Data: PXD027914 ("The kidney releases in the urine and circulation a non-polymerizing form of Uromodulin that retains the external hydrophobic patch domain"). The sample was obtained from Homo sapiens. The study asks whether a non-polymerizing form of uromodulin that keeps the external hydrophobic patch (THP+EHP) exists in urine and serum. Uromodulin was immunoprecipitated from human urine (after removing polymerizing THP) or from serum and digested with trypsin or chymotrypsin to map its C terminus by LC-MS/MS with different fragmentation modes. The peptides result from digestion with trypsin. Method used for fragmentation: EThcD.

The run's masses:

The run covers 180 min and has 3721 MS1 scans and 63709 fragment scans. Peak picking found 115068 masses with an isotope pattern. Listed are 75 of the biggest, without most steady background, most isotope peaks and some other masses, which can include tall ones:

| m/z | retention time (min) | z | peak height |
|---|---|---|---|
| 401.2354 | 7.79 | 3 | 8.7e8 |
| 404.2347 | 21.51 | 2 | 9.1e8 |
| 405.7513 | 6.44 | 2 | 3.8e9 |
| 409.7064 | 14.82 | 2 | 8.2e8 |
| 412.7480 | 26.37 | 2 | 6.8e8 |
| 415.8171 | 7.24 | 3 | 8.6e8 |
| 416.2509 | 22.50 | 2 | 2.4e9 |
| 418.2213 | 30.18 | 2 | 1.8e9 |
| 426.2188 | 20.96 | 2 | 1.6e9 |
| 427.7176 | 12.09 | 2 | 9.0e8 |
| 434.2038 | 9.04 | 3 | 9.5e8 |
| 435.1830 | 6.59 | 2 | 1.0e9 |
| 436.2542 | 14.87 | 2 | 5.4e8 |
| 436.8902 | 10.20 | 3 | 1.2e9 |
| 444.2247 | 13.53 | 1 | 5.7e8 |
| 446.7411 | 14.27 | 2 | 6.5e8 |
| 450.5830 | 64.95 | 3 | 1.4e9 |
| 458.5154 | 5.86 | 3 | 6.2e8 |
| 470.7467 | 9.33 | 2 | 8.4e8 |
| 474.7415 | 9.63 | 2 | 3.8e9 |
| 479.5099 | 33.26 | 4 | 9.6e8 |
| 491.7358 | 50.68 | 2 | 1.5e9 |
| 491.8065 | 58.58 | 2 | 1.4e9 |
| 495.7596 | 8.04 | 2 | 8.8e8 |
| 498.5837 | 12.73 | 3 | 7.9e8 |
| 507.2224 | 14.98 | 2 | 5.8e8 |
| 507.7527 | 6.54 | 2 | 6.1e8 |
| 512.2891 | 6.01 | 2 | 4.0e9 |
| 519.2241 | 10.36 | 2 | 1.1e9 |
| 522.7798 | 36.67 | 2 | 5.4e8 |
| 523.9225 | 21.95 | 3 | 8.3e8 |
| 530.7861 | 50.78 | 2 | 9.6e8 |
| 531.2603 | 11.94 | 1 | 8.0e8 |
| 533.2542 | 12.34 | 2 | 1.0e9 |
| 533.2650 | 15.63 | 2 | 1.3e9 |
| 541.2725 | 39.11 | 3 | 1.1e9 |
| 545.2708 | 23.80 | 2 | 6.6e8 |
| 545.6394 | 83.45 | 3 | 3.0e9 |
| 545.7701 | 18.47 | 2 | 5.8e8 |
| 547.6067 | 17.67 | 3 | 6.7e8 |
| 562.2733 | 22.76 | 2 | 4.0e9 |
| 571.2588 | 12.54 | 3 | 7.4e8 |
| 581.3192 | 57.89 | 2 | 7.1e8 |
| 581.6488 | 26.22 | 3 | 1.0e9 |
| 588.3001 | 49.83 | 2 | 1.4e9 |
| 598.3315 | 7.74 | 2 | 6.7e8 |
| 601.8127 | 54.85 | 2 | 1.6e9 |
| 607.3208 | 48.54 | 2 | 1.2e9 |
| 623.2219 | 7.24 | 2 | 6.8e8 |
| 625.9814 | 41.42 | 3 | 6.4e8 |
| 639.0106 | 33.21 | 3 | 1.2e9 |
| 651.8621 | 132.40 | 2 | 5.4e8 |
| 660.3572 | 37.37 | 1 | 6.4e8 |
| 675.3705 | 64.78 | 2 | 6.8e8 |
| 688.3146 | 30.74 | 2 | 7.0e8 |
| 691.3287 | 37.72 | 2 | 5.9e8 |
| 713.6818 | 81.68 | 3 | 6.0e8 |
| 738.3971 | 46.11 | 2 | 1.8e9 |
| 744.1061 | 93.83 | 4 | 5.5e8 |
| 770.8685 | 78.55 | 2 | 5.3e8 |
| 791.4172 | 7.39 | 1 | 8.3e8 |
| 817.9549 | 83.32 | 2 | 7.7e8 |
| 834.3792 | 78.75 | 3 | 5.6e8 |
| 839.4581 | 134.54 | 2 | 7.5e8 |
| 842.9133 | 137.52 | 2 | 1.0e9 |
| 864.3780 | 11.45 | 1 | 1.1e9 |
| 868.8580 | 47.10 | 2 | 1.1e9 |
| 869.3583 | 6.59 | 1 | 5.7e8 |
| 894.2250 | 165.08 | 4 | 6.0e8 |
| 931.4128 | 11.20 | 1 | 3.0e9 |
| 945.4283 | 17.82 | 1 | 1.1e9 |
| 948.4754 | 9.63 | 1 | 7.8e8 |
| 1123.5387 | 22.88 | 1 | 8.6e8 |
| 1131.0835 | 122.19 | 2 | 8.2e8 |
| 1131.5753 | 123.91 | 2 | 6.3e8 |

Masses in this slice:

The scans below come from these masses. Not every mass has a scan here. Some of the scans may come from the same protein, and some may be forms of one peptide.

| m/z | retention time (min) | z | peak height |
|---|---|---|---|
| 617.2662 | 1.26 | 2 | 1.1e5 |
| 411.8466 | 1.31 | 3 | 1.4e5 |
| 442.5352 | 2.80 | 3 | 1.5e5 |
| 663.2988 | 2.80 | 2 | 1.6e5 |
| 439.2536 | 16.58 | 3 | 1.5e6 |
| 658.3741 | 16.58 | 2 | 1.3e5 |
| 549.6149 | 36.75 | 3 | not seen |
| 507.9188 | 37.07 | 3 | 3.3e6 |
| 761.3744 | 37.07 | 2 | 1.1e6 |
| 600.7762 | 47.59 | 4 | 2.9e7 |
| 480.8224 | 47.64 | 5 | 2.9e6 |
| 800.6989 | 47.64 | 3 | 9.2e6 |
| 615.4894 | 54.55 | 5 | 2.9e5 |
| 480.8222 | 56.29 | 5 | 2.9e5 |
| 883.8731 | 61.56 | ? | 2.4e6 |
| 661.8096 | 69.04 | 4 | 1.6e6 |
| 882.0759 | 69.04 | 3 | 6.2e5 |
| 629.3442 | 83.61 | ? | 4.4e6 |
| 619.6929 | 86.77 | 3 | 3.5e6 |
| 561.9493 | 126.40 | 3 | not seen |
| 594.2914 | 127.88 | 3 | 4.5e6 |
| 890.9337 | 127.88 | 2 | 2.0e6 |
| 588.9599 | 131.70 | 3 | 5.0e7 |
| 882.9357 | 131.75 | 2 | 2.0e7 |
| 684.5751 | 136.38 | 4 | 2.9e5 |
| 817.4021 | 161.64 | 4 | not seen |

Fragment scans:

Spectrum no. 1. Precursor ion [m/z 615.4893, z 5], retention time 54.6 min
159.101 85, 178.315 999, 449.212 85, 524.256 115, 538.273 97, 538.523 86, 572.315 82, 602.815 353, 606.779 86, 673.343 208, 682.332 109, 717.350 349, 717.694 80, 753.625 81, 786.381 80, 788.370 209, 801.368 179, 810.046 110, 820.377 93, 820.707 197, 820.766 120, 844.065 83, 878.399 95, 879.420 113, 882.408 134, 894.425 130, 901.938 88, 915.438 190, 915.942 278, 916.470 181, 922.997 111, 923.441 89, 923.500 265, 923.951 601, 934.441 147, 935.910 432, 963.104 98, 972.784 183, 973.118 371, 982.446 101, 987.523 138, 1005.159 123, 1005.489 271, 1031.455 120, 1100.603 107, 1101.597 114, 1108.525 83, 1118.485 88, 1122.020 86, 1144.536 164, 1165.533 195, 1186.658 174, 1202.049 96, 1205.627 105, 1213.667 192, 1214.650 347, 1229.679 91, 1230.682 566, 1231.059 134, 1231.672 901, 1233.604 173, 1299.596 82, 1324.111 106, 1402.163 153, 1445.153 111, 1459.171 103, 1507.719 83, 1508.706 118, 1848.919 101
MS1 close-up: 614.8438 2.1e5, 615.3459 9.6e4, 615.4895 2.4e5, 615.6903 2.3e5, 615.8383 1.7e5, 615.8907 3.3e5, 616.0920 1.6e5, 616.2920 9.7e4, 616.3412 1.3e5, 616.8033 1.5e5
Assignments:
z1 +R 159.101
z10++ 602.815
z12++ +ND 717.350
z13+++ +H 524.256
z19++ 1108.525
z21+++ +DA 801.368
z22+++ +G 820.377
z25+++ +QYH 963.104
c6 673.343
c7 +D 788.370
c10 +AGD 1031.455
c11 +S 1118.485
c16++ 878.399
c17++ +D 935.910
c20++ +KPF 1122.020
c21++ +S 1165.533
c23+++ +TV 844.065
c24+++ +D 882.408
c25+++ +R 934.441
c26+++ +D 972.784
z10+H 1205.627
b18-H2O++ 982.446
z22+++ isotope 820.707
c26+++ isotope 973.118
Shortlist:
1. LGQYHGDAGDSLSWHNDKPFSTVDRDR (confident, 99%)
Source protein: Angiopoietin-related protein 6 (ANGPTL6, Q8NI99)

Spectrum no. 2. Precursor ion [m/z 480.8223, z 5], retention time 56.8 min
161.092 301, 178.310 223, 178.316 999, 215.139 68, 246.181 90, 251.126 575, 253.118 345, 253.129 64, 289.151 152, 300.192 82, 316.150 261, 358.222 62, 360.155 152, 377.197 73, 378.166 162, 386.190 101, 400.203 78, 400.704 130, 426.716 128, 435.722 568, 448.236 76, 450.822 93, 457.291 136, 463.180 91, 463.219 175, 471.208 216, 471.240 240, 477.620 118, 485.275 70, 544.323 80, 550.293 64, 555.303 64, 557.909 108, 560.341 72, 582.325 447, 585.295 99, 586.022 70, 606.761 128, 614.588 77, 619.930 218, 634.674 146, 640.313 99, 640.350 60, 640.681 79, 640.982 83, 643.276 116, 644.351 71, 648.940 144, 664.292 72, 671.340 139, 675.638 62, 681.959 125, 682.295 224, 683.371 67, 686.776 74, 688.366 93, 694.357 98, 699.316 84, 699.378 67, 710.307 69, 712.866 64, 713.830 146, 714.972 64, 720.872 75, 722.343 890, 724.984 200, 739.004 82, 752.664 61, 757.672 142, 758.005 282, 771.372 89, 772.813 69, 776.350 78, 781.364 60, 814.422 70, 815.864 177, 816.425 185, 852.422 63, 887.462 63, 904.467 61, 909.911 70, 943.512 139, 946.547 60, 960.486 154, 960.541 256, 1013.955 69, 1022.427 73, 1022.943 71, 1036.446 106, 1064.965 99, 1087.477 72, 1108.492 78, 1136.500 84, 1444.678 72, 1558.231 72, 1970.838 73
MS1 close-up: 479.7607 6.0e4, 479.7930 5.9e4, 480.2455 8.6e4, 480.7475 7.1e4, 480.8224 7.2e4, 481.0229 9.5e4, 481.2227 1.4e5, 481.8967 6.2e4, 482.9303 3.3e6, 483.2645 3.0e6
Assignments:
y2 +VK 246.181
y5 +SVQ 560.341
y19++ 1136.500
y19+++ 758.005
z3 +QVK 358.222
z4 +V 457.291
z5 +S 544.323
z14++ 815.864
z17+++ +AHW 675.638
z19+++ +AC[Carbamidomethyl] 752.664
c3 +KAC[Carbamidomethyl] 377.197
c4 +A 448.236
c5 +H 585.295
c6 +W 771.372
c6++ 386.190
c10++ 606.761
c11++ +C[Carbamidomethyl] 686.776
c13+++ +LW 557.909
c15+++ +DA 619.930
c16+++ +S 648.940
c17+++ +V 681.959
c19+++ +QV 757.672
c17+++ isotope 682.295
Shortlist:
1. KAC[Carbamidomethyl]AHWSGHC[Carbamidomethyl]C[Carbamidomethyl]LWDASVQVK (confident, 99%)
Source protein: Uromodulin (UMOD, P07911)

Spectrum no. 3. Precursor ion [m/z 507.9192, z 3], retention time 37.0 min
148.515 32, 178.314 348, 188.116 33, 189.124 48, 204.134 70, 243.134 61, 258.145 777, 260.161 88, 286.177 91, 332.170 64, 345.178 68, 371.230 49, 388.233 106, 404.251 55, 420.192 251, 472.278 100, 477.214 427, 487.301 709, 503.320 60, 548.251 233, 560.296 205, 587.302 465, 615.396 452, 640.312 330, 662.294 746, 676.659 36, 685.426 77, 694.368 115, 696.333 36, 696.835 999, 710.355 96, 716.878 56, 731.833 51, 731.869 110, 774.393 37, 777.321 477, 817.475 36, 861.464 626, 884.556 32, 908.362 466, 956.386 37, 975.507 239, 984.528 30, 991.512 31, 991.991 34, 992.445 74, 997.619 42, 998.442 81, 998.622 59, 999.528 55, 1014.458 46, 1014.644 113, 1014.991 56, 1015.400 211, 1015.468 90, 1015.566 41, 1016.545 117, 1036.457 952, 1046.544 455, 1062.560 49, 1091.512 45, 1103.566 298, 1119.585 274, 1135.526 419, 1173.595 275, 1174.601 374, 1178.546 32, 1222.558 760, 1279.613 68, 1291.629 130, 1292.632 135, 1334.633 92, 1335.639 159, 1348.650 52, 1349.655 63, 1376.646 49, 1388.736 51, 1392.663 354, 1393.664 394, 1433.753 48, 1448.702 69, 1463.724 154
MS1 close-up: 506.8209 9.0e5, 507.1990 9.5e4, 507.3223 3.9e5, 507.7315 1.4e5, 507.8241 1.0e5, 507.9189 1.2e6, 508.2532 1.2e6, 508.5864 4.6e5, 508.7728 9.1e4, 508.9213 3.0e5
Assignments:
y2 +GK 204.134
y4 +SL 404.251
y5 +V 503.320
y10 1062.560
y11 +G 1119.585
y11++ 560.296
y12 +C[Carbamidomethyl] 1279.613
y12++ 640.312
z2 +GK 188.116
z4 +SL 388.233
z5 +V 487.301
z6 +K 615.396
z8 +DM 861.464
z9 +N 975.507
z10 +A 1046.544
z11 +G 1103.566
b2 +LE 243.134
c2 +LE 260.161
c3 +C[Carbamidomethyl] 420.192
c4 +G 477.214
c5 +A 548.251
c6 +N 662.294
c7 +D 777.321
c8 +M 908.362
c9 +K 1036.457
c10 +V 1135.526
c11 +S 1222.558
c12 +L 1335.639
c13 +G 1392.663
c13++ 696.835
z2+H 189.124
c12-H 1334.633
int SLG 258.145
c13 isotope 1393.664
Shortlist:
1. LEC[Carbamidomethyl]GANDMKVSLGK (confident, 99%)
Source protein: Uromodulin (UMOD, P07911)

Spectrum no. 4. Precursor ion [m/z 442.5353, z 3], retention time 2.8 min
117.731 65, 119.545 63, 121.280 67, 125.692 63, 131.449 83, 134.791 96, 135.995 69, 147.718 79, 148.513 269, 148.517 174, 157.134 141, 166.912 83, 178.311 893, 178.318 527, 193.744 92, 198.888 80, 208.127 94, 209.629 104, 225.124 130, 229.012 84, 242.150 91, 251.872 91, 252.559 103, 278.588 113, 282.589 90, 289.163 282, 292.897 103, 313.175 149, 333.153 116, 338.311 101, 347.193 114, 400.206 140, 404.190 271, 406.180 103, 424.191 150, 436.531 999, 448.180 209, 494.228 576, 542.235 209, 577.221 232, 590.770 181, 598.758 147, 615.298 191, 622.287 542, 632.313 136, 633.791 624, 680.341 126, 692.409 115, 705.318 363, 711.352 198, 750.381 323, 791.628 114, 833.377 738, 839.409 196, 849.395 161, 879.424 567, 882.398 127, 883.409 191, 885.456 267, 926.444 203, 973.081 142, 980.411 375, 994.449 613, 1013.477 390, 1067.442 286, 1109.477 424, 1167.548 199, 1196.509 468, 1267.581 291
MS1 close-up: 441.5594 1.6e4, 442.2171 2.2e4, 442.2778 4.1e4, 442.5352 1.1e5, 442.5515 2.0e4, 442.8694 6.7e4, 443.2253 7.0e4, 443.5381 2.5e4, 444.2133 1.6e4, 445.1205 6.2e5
Assignments:
y7 849.395
y9++ +SM[Oxidation] 542.235
z3 +DSK 333.153
z4 +D 448.180
z5 +E 577.221
z6 +K 705.318
z7 +Q 833.377
z8 +M[Oxidation] 980.411
z9 +S 1067.442
z10++ +I 590.770
c3 +EIS 347.193
c4 +M[Oxidation] 494.228
c5 +Q 622.287
c6 +K 750.381
c7 +E 879.424
c8 +D 994.449
c9 +D 1109.477
c10 +S 1196.509
c10++ 598.758
b2-H2O 225.124
p-H2O+++ 436.531
Shortlist:
1. EISM[Oxidation]QKEDDSK (confident, 99%)
Source protein: Desmoplakin (DSP, P15924)

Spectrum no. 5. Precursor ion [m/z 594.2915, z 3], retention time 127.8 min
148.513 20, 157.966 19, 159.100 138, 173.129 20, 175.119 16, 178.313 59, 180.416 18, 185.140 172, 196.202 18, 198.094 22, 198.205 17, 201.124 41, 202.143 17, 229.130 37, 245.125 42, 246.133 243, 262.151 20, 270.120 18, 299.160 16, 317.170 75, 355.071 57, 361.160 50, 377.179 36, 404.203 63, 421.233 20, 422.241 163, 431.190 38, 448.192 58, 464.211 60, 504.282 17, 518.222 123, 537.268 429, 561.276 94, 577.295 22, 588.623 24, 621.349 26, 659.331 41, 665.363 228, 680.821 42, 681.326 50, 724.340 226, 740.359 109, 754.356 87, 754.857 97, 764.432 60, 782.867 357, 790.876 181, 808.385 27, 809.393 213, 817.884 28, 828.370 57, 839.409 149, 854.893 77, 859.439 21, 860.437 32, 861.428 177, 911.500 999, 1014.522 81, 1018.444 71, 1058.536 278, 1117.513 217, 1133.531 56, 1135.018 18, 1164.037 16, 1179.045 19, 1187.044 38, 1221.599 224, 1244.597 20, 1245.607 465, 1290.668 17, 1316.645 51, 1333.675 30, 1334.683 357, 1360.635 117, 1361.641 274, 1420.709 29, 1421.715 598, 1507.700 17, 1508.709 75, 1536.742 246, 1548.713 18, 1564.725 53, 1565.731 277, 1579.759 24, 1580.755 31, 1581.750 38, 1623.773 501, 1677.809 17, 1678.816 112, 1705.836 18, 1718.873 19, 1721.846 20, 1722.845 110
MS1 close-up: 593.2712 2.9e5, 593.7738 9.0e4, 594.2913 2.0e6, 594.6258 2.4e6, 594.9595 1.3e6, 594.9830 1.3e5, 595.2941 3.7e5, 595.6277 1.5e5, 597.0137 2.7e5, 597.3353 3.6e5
Assignments:
y1 +R 175.119
y2 +S 262.151
y3 +D 377.179
y4 +S 464.211
y5 +L 577.295
y6 +Y 740.359
y9 +VFM[Oxidation] 1133.531
y13 1580.755
y13++ 790.876
z1 +R 159.100
z2 +S 246.133
z3 +D 361.160
z4 +S 448.192
z5 +L 561.276
z6 +Y 724.340
z8 +FM[Oxidation] 1018.444
z9 +V 1117.513
z10 +K 1245.607
z11 +D 1360.635
z11++ 680.821
z12 +F 1507.700
z12++ 754.356
z13 +G 1564.725
z13++ 782.867
z14 +L 1677.809
z14++ 839.409
b2 +SL 201.124
b11++ 659.331
c4 422.241
c5 +D 537.268
c6 +K 665.363
c7 +V 764.432
c8 +F 911.500
c9 +M[Oxidation] 1058.536
c10 +Y 1221.599
c11 +L 1334.683
c12 +S 1421.715
c13 +D 1536.742
c14 +S 1623.773
y2-NH3 245.125
y10-NH3 1244.597
z11+H 1361.641
z12+H 1508.709
z13+H 1565.731
z14+H 1678.816
c4-H 421.233
c11-H 1333.675
c12-H 1420.709
a2 173.129
z11++ isotope 681.326
z12++ isotope 754.857
y13 isotope 1581.750
Shortlist:
1. SLGFDKVFM[Oxidation]YLSDSR (confident, 99%)
Source protein: Uromodulin (UMOD, P07911)

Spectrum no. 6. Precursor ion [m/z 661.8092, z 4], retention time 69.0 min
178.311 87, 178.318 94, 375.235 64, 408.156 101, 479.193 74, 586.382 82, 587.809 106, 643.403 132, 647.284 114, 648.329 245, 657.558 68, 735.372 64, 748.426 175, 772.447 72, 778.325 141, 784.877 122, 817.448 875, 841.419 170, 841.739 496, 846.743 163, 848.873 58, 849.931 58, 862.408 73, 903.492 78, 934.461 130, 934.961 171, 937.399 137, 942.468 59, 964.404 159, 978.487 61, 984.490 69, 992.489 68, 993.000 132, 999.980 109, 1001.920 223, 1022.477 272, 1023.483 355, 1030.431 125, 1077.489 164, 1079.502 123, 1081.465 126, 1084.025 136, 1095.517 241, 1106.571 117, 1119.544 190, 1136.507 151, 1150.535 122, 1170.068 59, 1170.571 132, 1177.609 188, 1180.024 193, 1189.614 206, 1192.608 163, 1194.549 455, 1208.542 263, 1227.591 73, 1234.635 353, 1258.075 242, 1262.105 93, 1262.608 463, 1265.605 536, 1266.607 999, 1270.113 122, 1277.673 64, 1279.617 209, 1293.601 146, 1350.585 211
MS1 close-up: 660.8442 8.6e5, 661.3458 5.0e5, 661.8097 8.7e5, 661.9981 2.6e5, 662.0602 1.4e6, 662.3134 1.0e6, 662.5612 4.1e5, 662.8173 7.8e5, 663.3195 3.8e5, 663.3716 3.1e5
Assignments:
y8 903.492
y11++ +PSS 587.809
y14++ +GTH 735.372
z5 586.382
z6 +G 643.403
z7 +E 772.447
z12++ 648.329
c12 1350.585
c17++ 937.399
c18++ +E 1001.920
c19++ +G 1030.431
c21++ +IV 1136.507
c22++ +S 1180.024
c23++ +R 1258.075
z3+H 375.235
p-NH3++++ 657.558
Shortlist:
1. C[Carbamidomethyl]NTAAPM[Oxidation]WLNGTHPSSDEGIVSRK (probable, 90%)
Source protein: Uromodulin (UMOD, P07911)

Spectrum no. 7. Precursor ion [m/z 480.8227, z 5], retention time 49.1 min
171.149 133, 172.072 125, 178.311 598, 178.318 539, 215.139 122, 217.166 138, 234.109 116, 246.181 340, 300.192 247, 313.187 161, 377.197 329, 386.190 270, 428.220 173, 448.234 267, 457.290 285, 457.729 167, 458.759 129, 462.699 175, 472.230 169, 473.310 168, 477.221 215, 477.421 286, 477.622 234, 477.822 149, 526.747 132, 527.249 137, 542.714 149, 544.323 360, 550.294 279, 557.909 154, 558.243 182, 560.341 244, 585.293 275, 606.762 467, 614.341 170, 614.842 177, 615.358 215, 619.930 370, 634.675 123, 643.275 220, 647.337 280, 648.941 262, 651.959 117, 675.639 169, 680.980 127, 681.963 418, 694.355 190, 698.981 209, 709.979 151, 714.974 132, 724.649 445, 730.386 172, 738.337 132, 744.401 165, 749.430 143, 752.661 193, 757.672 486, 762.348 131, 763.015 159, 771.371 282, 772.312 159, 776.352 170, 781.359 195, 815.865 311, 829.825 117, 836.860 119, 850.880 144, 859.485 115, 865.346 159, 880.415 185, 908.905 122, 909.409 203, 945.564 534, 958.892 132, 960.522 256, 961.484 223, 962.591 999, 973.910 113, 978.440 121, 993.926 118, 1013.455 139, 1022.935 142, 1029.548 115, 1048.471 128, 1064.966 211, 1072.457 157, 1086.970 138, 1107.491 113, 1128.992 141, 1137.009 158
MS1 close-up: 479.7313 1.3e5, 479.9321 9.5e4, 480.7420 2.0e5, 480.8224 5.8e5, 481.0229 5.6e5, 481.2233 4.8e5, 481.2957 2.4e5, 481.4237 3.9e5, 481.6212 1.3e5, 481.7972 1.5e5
The same precursor as scan 2, but 8 min earlier. Recurring here: that scan's c19+++, y2, y5, z4, z5, z14++, z17+++ and z19+++.
Assignments:
y2 +VK 246.181
y4 +VQ 473.310
y5 +S 560.341
y17+++ 680.980
z4 457.290
z5 +S 544.323
z6 +A 615.358
z7 +D 730.386
z9 +LW 1029.548
z14++ 815.865
z15++ +W 908.905
z16+++ +H 651.959
z17+++ +A 675.639
z19+++ +AC[Carbamidomethyl] 752.661
c2 +KA 217.166
c3 +C[Carbamidomethyl] 377.197
c4 +A 448.234
c5 +H 585.293
c6 +W 771.371
c6++ 386.190
c9++ +SGH 526.747
c10++ +C[Carbamidomethyl] 606.762
c13+++ +C[Carbamidomethyl]LW 557.909
c15+++ +DA 619.930
c16+++ +S 648.941
c17+++ +V 681.963
c18+++ +Q 724.649
c19+++ +V 757.672
p-H2O^5 477.221
p-NH3^5 477.421
p-NH3^5 isotope 477.622
p-NH3^5 2nd isotope 477.822
c9++ isotope 527.249
c13+++ isotope 558.243
z15++ isotope 909.409
Shortlist:
1. KAC[Carbamidomethyl]AHWSGHC[Carbamidomethyl]C[Carbamidomethyl]LWDASVQVK (confident, 99%)
Source protein: Uromodulin (UMOD, P07911)

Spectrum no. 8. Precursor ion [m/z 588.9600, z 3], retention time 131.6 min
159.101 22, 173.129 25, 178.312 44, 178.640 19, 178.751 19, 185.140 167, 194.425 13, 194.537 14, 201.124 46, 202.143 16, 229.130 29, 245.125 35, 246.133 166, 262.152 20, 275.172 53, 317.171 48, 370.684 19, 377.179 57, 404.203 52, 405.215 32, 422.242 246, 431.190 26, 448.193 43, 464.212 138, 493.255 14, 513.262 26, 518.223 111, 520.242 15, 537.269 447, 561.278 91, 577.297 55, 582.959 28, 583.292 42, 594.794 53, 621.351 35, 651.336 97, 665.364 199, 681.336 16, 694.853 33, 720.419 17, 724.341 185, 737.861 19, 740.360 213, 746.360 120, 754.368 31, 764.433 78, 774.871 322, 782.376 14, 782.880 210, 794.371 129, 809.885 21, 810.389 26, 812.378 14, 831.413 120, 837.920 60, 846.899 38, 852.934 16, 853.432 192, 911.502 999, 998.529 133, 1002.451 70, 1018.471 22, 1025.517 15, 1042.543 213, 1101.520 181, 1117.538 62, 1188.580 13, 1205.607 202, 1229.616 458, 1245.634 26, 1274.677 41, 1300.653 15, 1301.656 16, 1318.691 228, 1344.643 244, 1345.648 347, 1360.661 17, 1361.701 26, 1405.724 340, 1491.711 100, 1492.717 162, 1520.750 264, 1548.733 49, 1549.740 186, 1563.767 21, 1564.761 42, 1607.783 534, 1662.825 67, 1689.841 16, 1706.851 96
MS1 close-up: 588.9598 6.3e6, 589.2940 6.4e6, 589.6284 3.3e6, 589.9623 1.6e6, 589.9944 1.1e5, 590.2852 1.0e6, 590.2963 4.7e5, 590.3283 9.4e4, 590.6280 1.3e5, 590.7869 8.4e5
Against scan 5, this peptide measures about 15.99 Da lighter. The peaks in common include scan 5's y4, y5, y6, z1, z2, z4, z5 and z6. Moved by the same mass, divided by the ion's charge: that scan's b11++ to 651.336, c9 to 1042.543, c10 to 1205.607, c11 to 1318.691, c12 to 1405.724.
Assignments:
y2 +SR 262.152
y3 +D 377.179
y4 +S 464.212
y5 +L 577.297
y6 +Y 740.360
y6++ 370.684
y8 +FM 1018.471
y9 +V 1117.538
y10 +K 1245.634
y11 +D 1360.661
y12++ +F 754.368
y13 +G 1564.761
y13++ 782.880
z1 +R 159.101
z2 +S 246.133
z4 +SD 448.193
z5 +L 561.278
z6 +Y 724.341
z8 +FM 1002.451
z9 +V 1101.520
z10 +K 1229.616
z11 +D 1344.643
z12 +F 1491.711
z12++ 746.360
z13 +G 1548.733
z13++ 774.871
z14++ +L 831.413
b2 +SL 201.124
b4 +GF 405.215
b5 +D 520.242
b9 1025.517
b9++ 513.262
b10 +Y 1188.580
b10++ 594.794
b11 +L 1301.656
b11++ 651.336
b12++ +S 694.853
c3 +SLG 275.172
c4 +F 422.242
c5 +D 537.269
c6 +K 665.364
c7 +V 764.433
c8 +F 911.502
c9 +M 1042.543
c10 +Y 1205.607
c11 +L 1318.691
c12 +S 1405.724
c13 +D 1520.750
c14 +S 1607.783
y2-NH3 245.125
z11+H 1345.648
z12+H 1492.717
z13+H 1549.740
z14+H 1662.825
a2 173.129
p-H2O+++ 582.959
p-H2O+++ isotope 583.292
Shortlist:
1. SLGFDKVFMYLSDSR (confident, 99%)
Source protein: Uromodulin (UMOD, P07911)

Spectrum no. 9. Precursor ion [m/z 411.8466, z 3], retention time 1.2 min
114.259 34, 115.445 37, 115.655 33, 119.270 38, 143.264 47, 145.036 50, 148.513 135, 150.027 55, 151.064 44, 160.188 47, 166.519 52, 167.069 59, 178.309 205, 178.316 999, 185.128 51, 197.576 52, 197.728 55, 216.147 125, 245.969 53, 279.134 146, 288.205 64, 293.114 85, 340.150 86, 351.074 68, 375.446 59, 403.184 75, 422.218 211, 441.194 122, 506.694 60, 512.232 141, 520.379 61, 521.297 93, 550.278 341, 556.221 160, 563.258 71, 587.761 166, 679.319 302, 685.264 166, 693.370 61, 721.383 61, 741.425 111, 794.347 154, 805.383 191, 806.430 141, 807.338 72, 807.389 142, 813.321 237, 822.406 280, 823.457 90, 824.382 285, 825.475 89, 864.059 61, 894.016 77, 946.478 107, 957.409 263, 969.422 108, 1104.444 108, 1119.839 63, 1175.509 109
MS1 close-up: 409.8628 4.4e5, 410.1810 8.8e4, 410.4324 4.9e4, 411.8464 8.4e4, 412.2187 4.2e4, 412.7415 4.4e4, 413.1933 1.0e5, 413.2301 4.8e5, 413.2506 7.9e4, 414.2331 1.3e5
Assignments:
z3 +YM[Oxidation]K 441.194
z4 +D 556.221
z5 +E 685.264
z6 +Q 813.321
z7 +R 969.422
c3 +TM[Oxidation]R 422.218
c4 +Q 550.278
c5 +E 679.319
c6 +D 794.347
c7 +Y 957.409
c8 +M[Oxidation] 1104.444
Shortlist:
1. TM[Oxidation]RQEDYM[Oxidation]K (confident, 99%)
Source protein: Desmoplakin (DSP, P15924)

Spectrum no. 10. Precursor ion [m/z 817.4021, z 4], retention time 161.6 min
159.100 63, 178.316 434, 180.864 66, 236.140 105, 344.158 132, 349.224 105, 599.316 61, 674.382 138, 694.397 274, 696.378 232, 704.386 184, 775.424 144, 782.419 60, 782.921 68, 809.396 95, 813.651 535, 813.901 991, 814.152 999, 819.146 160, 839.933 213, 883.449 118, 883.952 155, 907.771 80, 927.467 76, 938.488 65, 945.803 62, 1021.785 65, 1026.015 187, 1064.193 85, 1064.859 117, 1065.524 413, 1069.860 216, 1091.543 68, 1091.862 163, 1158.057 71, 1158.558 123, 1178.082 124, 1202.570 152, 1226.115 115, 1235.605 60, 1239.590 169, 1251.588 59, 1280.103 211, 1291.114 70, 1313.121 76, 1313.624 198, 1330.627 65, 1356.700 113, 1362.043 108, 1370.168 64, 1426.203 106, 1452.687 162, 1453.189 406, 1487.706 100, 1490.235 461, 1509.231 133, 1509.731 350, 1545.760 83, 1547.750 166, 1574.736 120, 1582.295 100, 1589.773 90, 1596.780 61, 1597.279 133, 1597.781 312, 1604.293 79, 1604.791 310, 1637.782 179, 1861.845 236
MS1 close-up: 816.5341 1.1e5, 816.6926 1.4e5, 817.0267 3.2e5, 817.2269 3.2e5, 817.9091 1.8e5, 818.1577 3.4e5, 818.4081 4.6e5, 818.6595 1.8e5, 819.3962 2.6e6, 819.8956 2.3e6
Assignments:
y11++ 704.386
z1 +R 159.100
z6 775.424
z7 +Y 938.488
z11++ 696.378
z13++ +AT 782.419
c2 +FA 236.140
c3 +L 349.224
z13++ isotope 782.921
Shortlist:
1. FALLM[Oxidation]TNC[Carbamidomethyl]YATPSSNATDPLKYFIIQDR (likely, 75%)
2. FALLMTNC[Carbamidomethyl]YATP[Oxidation]SSNATDPLKYFIIQDR (unlikely, 10%)
3. another sequence or form (unlikely, 15%)
Source protein: Uromodulin (UMOD, P07911)

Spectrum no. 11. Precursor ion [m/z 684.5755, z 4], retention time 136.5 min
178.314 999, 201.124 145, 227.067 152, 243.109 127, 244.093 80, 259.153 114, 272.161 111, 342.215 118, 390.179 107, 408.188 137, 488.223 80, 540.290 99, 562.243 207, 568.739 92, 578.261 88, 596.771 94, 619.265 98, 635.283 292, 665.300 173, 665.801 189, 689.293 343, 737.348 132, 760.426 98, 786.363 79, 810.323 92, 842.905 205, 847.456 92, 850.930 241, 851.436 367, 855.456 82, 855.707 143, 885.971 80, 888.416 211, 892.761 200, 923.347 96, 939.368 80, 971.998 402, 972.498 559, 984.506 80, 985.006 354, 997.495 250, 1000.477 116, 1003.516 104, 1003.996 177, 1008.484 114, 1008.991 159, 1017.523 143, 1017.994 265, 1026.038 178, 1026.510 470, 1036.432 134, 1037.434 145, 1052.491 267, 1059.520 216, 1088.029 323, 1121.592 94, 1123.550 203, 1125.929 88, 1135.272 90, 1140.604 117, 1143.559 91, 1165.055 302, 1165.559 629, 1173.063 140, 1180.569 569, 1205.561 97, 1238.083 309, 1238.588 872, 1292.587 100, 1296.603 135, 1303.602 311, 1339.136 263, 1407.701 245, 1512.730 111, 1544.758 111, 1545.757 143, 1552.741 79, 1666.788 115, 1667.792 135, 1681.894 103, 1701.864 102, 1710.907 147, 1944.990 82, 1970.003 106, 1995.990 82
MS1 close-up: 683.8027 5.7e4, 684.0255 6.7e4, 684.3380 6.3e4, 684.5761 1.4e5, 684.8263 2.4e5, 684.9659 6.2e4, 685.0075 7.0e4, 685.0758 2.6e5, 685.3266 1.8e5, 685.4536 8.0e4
Assignments:
y5 578.261
y6 +G 635.283
y9 +LEC[Carbamidomethyl] 1037.434
y20++ 1173.063
z5 562.243
z6 +G 619.265
z20++ 1165.055
z21++ +F 1238.588
b2 +QD 244.093
c3 +QDF 408.188
c18++ 1088.029
c19++ +A 1123.550
c20++ +N 1180.569
c21++ +D 1238.083
c22++ +M 1303.602
b2-NH3 227.067
int GAN 243.109
z20++ isotope 1165.559
Shortlist:
1. QDFNITDISLLEH[Oxidation]RLEC[Carbamidomethyl]GANDMK (probable, 90%)
Source protein: Uromodulin (UMOD, P07911)

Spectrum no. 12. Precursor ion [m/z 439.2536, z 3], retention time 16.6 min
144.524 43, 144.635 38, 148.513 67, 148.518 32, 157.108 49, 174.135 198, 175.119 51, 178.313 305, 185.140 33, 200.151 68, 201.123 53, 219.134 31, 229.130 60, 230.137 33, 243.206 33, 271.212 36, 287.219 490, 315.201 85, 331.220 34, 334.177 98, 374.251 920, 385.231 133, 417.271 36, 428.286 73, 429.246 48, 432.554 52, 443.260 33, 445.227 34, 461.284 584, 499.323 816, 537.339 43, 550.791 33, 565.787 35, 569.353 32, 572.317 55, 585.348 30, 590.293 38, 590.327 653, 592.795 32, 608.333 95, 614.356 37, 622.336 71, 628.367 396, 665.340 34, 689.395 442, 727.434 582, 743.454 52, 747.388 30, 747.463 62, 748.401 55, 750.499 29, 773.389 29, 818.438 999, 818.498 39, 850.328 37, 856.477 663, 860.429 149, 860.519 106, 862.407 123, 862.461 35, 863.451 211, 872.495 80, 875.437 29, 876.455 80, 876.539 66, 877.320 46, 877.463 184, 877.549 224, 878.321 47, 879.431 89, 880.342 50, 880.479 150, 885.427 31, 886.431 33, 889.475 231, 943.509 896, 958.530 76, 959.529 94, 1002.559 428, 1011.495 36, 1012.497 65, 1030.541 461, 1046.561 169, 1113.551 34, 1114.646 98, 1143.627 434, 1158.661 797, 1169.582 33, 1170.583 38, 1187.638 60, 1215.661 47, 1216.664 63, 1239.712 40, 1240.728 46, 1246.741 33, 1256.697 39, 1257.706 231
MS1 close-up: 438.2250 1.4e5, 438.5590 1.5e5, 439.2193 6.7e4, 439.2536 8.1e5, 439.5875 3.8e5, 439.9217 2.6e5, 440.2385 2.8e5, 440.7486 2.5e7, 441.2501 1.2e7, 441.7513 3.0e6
Assignments:
y1 +R 175.119
y2 +R 331.220
y6 743.454
y7 +E 872.495
y8 +S 959.529
y9 +S 1046.561
z2 +RR 315.201
z3 +L 428.286
z4 +A 499.323
z5 +E 628.367
z6 +V 727.434
z7 +E 856.477
z8 +S 943.509
z9 +S 1030.541
z10 +L 1143.627
z10++ 572.317
c1 +R 174.135
c2 +L 287.219
c3 +S 374.251
c4 +S 461.284
c5 +E 590.327
c6 +V 689.395
c7 +E 818.438
c8 +A 889.475
c9 +L 1002.559
c10 +R 1158.661
y1-H2O 157.108
int LS 201.123
Shortlist:
1. RLSSEVEALRR (confident, 99%)
Source protein: Desmoplakin (DSP, P15924)

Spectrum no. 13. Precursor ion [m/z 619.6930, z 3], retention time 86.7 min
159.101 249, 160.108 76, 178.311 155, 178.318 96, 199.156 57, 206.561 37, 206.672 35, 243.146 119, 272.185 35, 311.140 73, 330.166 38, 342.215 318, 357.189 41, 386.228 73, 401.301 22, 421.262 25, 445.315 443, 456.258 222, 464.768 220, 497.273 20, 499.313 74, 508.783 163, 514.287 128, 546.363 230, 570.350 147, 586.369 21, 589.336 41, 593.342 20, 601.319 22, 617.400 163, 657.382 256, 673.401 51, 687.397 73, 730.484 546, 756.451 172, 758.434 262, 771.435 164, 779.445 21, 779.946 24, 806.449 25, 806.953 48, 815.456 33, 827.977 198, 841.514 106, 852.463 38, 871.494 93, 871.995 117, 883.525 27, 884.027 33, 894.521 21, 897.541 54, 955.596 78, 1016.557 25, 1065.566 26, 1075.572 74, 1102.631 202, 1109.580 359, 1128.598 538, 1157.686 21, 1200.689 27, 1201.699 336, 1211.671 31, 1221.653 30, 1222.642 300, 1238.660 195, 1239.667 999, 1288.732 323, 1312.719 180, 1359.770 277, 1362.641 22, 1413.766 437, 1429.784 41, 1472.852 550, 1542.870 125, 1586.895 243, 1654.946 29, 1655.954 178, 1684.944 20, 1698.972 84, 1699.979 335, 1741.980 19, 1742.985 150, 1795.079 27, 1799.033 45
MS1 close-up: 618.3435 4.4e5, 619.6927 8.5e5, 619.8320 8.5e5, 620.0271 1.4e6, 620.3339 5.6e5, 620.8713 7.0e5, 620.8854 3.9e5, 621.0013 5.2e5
Assignments:
y5 586.369
y6 +S 673.401
y9 +PM[Oxidation]V 1016.557
y9++ 508.783
y13 1429.784
y14++ +K 779.445
z1 +R 159.101
z2 +I 272.185
z3 +N 386.228
z4 +L 499.313
z5 +A 570.350
z6 +S 657.382
z7 +V 756.451
z10 +QPM[Oxidation] 1128.598
z12 +AL 1312.719
z13 +T 1413.766
z14++ +K 771.435
z15 +L 1654.946
z15++ 827.977
z16 +S 1741.980
z16++ 871.494
b8 841.514
b8++ 421.262
c4 445.315
c5 +T 546.363
c6 +A 617.400
c7 +L 730.484
c9 +QP 955.596
c10 +M[Oxidation] 1102.631
c11 +V 1201.699
c12 +S 1288.732
c13 +A 1359.770
c14 +L 1472.852
c15 +N 1586.895
c16 +I 1699.979
z14+H 1542.870
z15+H 1655.954
z16+H 1742.985
c11-H 1200.689
c16-H 1698.972
y14++ isotope 779.946
z16++ isotope 871.995
Shortlist:
1. VSLKTALQPM[Oxidation]VSALNIR (confident, 99%)
Source protein: Uromodulin (UMOD, P07911)

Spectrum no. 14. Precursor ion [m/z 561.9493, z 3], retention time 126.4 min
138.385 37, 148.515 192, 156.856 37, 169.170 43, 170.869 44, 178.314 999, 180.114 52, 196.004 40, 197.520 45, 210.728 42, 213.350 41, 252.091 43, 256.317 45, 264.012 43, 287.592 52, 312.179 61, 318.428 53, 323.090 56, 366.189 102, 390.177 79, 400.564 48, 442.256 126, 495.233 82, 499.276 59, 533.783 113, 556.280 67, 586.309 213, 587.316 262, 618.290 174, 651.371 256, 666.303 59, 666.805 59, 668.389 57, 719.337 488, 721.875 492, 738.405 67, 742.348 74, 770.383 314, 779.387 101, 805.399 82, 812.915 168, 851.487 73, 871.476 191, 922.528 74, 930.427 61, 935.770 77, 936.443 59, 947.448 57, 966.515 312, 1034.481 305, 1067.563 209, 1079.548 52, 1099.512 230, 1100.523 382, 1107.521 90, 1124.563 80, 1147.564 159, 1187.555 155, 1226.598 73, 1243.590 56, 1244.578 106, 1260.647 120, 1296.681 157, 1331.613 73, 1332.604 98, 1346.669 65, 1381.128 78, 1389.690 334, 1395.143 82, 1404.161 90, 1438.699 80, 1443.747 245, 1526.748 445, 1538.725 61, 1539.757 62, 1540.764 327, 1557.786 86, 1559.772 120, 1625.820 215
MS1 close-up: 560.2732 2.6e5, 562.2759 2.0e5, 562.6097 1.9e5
Assignments:
y2 +HR 312.179
z5 651.371
z6 +S 738.405
z7 +I 851.487
z8 +D 966.515
z9 +T 1067.563
b8 930.427
c5 618.290
c6 +T 719.337
c8 +DI 947.448
c9 +S 1034.481
c10 +L 1147.564
c11 +L 1260.647
c12 +E 1389.690
c13 +H 1526.748
y9-NH3++ 533.783
z13+H 1557.786
b11-NH3 1226.598
p-NH3+++ 556.280
Shortlist:
1. [Gln->pyro-Glu]-QDFNITDISLLEHR (confident, 99%)
Source protein: Uromodulin (UMOD, P07911)

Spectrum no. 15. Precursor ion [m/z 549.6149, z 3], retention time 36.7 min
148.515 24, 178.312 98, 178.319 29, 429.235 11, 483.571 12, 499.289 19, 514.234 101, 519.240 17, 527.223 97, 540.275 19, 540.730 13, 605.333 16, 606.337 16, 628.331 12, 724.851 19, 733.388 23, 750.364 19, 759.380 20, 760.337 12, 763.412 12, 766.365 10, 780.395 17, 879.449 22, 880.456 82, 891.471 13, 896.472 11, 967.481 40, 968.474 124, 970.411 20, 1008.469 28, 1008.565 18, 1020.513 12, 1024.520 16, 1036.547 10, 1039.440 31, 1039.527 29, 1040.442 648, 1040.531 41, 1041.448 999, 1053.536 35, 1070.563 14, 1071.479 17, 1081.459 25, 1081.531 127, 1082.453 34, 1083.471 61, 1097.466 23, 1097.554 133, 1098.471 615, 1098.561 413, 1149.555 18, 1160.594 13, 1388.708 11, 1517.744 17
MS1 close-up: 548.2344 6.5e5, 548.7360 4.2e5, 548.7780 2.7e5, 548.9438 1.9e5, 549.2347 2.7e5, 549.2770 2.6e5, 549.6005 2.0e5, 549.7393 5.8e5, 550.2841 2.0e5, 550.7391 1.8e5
Assignments:
y12++ 724.851
y12+++ 483.571
z6 763.412
z7 +Q 891.471
z8 +E 1020.513
z9 +E 1149.555
c5 499.289
c6 +E 628.331
c10 1160.594
c12 +EV 1388.708
c13 +E 1517.744
c13++ 759.380
Shortlist:
1. VVPGEEEQKFEVEK (probable, 90%)
Source protein: Tissue-type plasminogen activator (PLAT, P00750)

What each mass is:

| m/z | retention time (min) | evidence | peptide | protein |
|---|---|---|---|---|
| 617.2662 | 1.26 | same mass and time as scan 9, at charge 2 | TM[Oxidation]RQEDYM[Oxidation]K | DSP |
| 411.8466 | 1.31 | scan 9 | TM[Oxidation]RQEDYM[Oxidation]K | DSP |
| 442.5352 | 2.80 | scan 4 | EISM[Oxidation]QKEDDSK | DSP |
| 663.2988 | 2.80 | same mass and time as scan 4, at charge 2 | EISM[Oxidation]QKEDDSK | DSP |
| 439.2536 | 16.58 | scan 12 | RLSSEVEALRR | DSP |
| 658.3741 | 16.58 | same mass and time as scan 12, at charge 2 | RLSSEVEALRR | DSP |
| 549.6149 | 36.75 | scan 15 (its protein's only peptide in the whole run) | VVPGEEEQKFEVEK | PLAT (rests on one peptide) |
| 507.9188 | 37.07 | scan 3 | LEC[Carbamidomethyl]GANDMKVSLGK | UMOD |
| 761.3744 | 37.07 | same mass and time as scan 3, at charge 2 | LEC[Carbamidomethyl]GANDMKVSLGK | UMOD |
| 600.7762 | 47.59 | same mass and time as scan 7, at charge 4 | KAC[Carbamidomethyl]AHWSGHC[Carbamidomethyl]C[Carbamidomethyl]LWDASVQVK | UMOD |
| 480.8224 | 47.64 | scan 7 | KAC[Carbamidomethyl]AHWSGHC[Carbamidomethyl]C[Carbamidomethyl]LWDASVQVK | UMOD |
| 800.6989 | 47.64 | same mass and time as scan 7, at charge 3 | KAC[Carbamidomethyl]AHWSGHC[Carbamidomethyl]C[Carbamidomethyl]LWDASVQVK | UMOD |
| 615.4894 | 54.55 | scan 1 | LGQYHGDAGDSLSWHNDKPFSTVDRDR | ANGPTL6 |
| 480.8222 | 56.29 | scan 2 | KAC[Carbamidomethyl]AHWSGHC[Carbamidomethyl]C[Carbamidomethyl]LWDASVQVK | UMOD |
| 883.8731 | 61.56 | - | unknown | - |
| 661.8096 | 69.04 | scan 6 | C[Carbamidomethyl]NTAAPM[Oxidation]WLNGTHPSSDEGIVSRK | UMOD |
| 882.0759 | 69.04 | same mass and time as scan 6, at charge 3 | C[Carbamidomethyl]NTAAPM[Oxidation]WLNGTHPSSDEGIVSRK | UMOD |
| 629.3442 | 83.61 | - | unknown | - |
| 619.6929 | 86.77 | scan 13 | VSLKTALQPM[Oxidation]VSALNIR | UMOD |
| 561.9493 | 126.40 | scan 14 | [Gln->pyro-Glu]-QDFNITDISLLEHR | UMOD |
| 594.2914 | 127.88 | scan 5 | SLGFDKVFM[Oxidation]YLSDSR | UMOD |
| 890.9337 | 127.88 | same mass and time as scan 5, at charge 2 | SLGFDKVFM[Oxidation]YLSDSR | UMOD |
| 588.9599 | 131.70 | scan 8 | SLGFDKVFMYLSDSR | UMOD |
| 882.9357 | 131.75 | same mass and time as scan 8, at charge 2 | SLGFDKVFMYLSDSR | UMOD |
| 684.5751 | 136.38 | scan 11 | QDFNITDISLLEH[Oxidation]RLEC[Carbamidomethyl]GANDMK | UMOD |
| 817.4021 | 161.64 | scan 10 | FALLM[Oxidation]TNC[Carbamidomethyl]YATPSSNATDPLKYFIIQDR (site uncertain) | UMOD |

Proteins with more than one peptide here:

- Scans 2, 3, 5, 6, 7, 8, 10, 11, 13 and 14: 8 peptides of Uromodulin (UMOD, P07911). These scans cover residues 223-265, 319-346, 351-365, 433-449 and 499-526 of its 640 residues.
- Scans 4, 9 and 12: 3 peptides of Desmoplakin (DSP, P15924). These scans cover residues 570-578, 1223-1233 and 1656-1666 of its 2871 residues.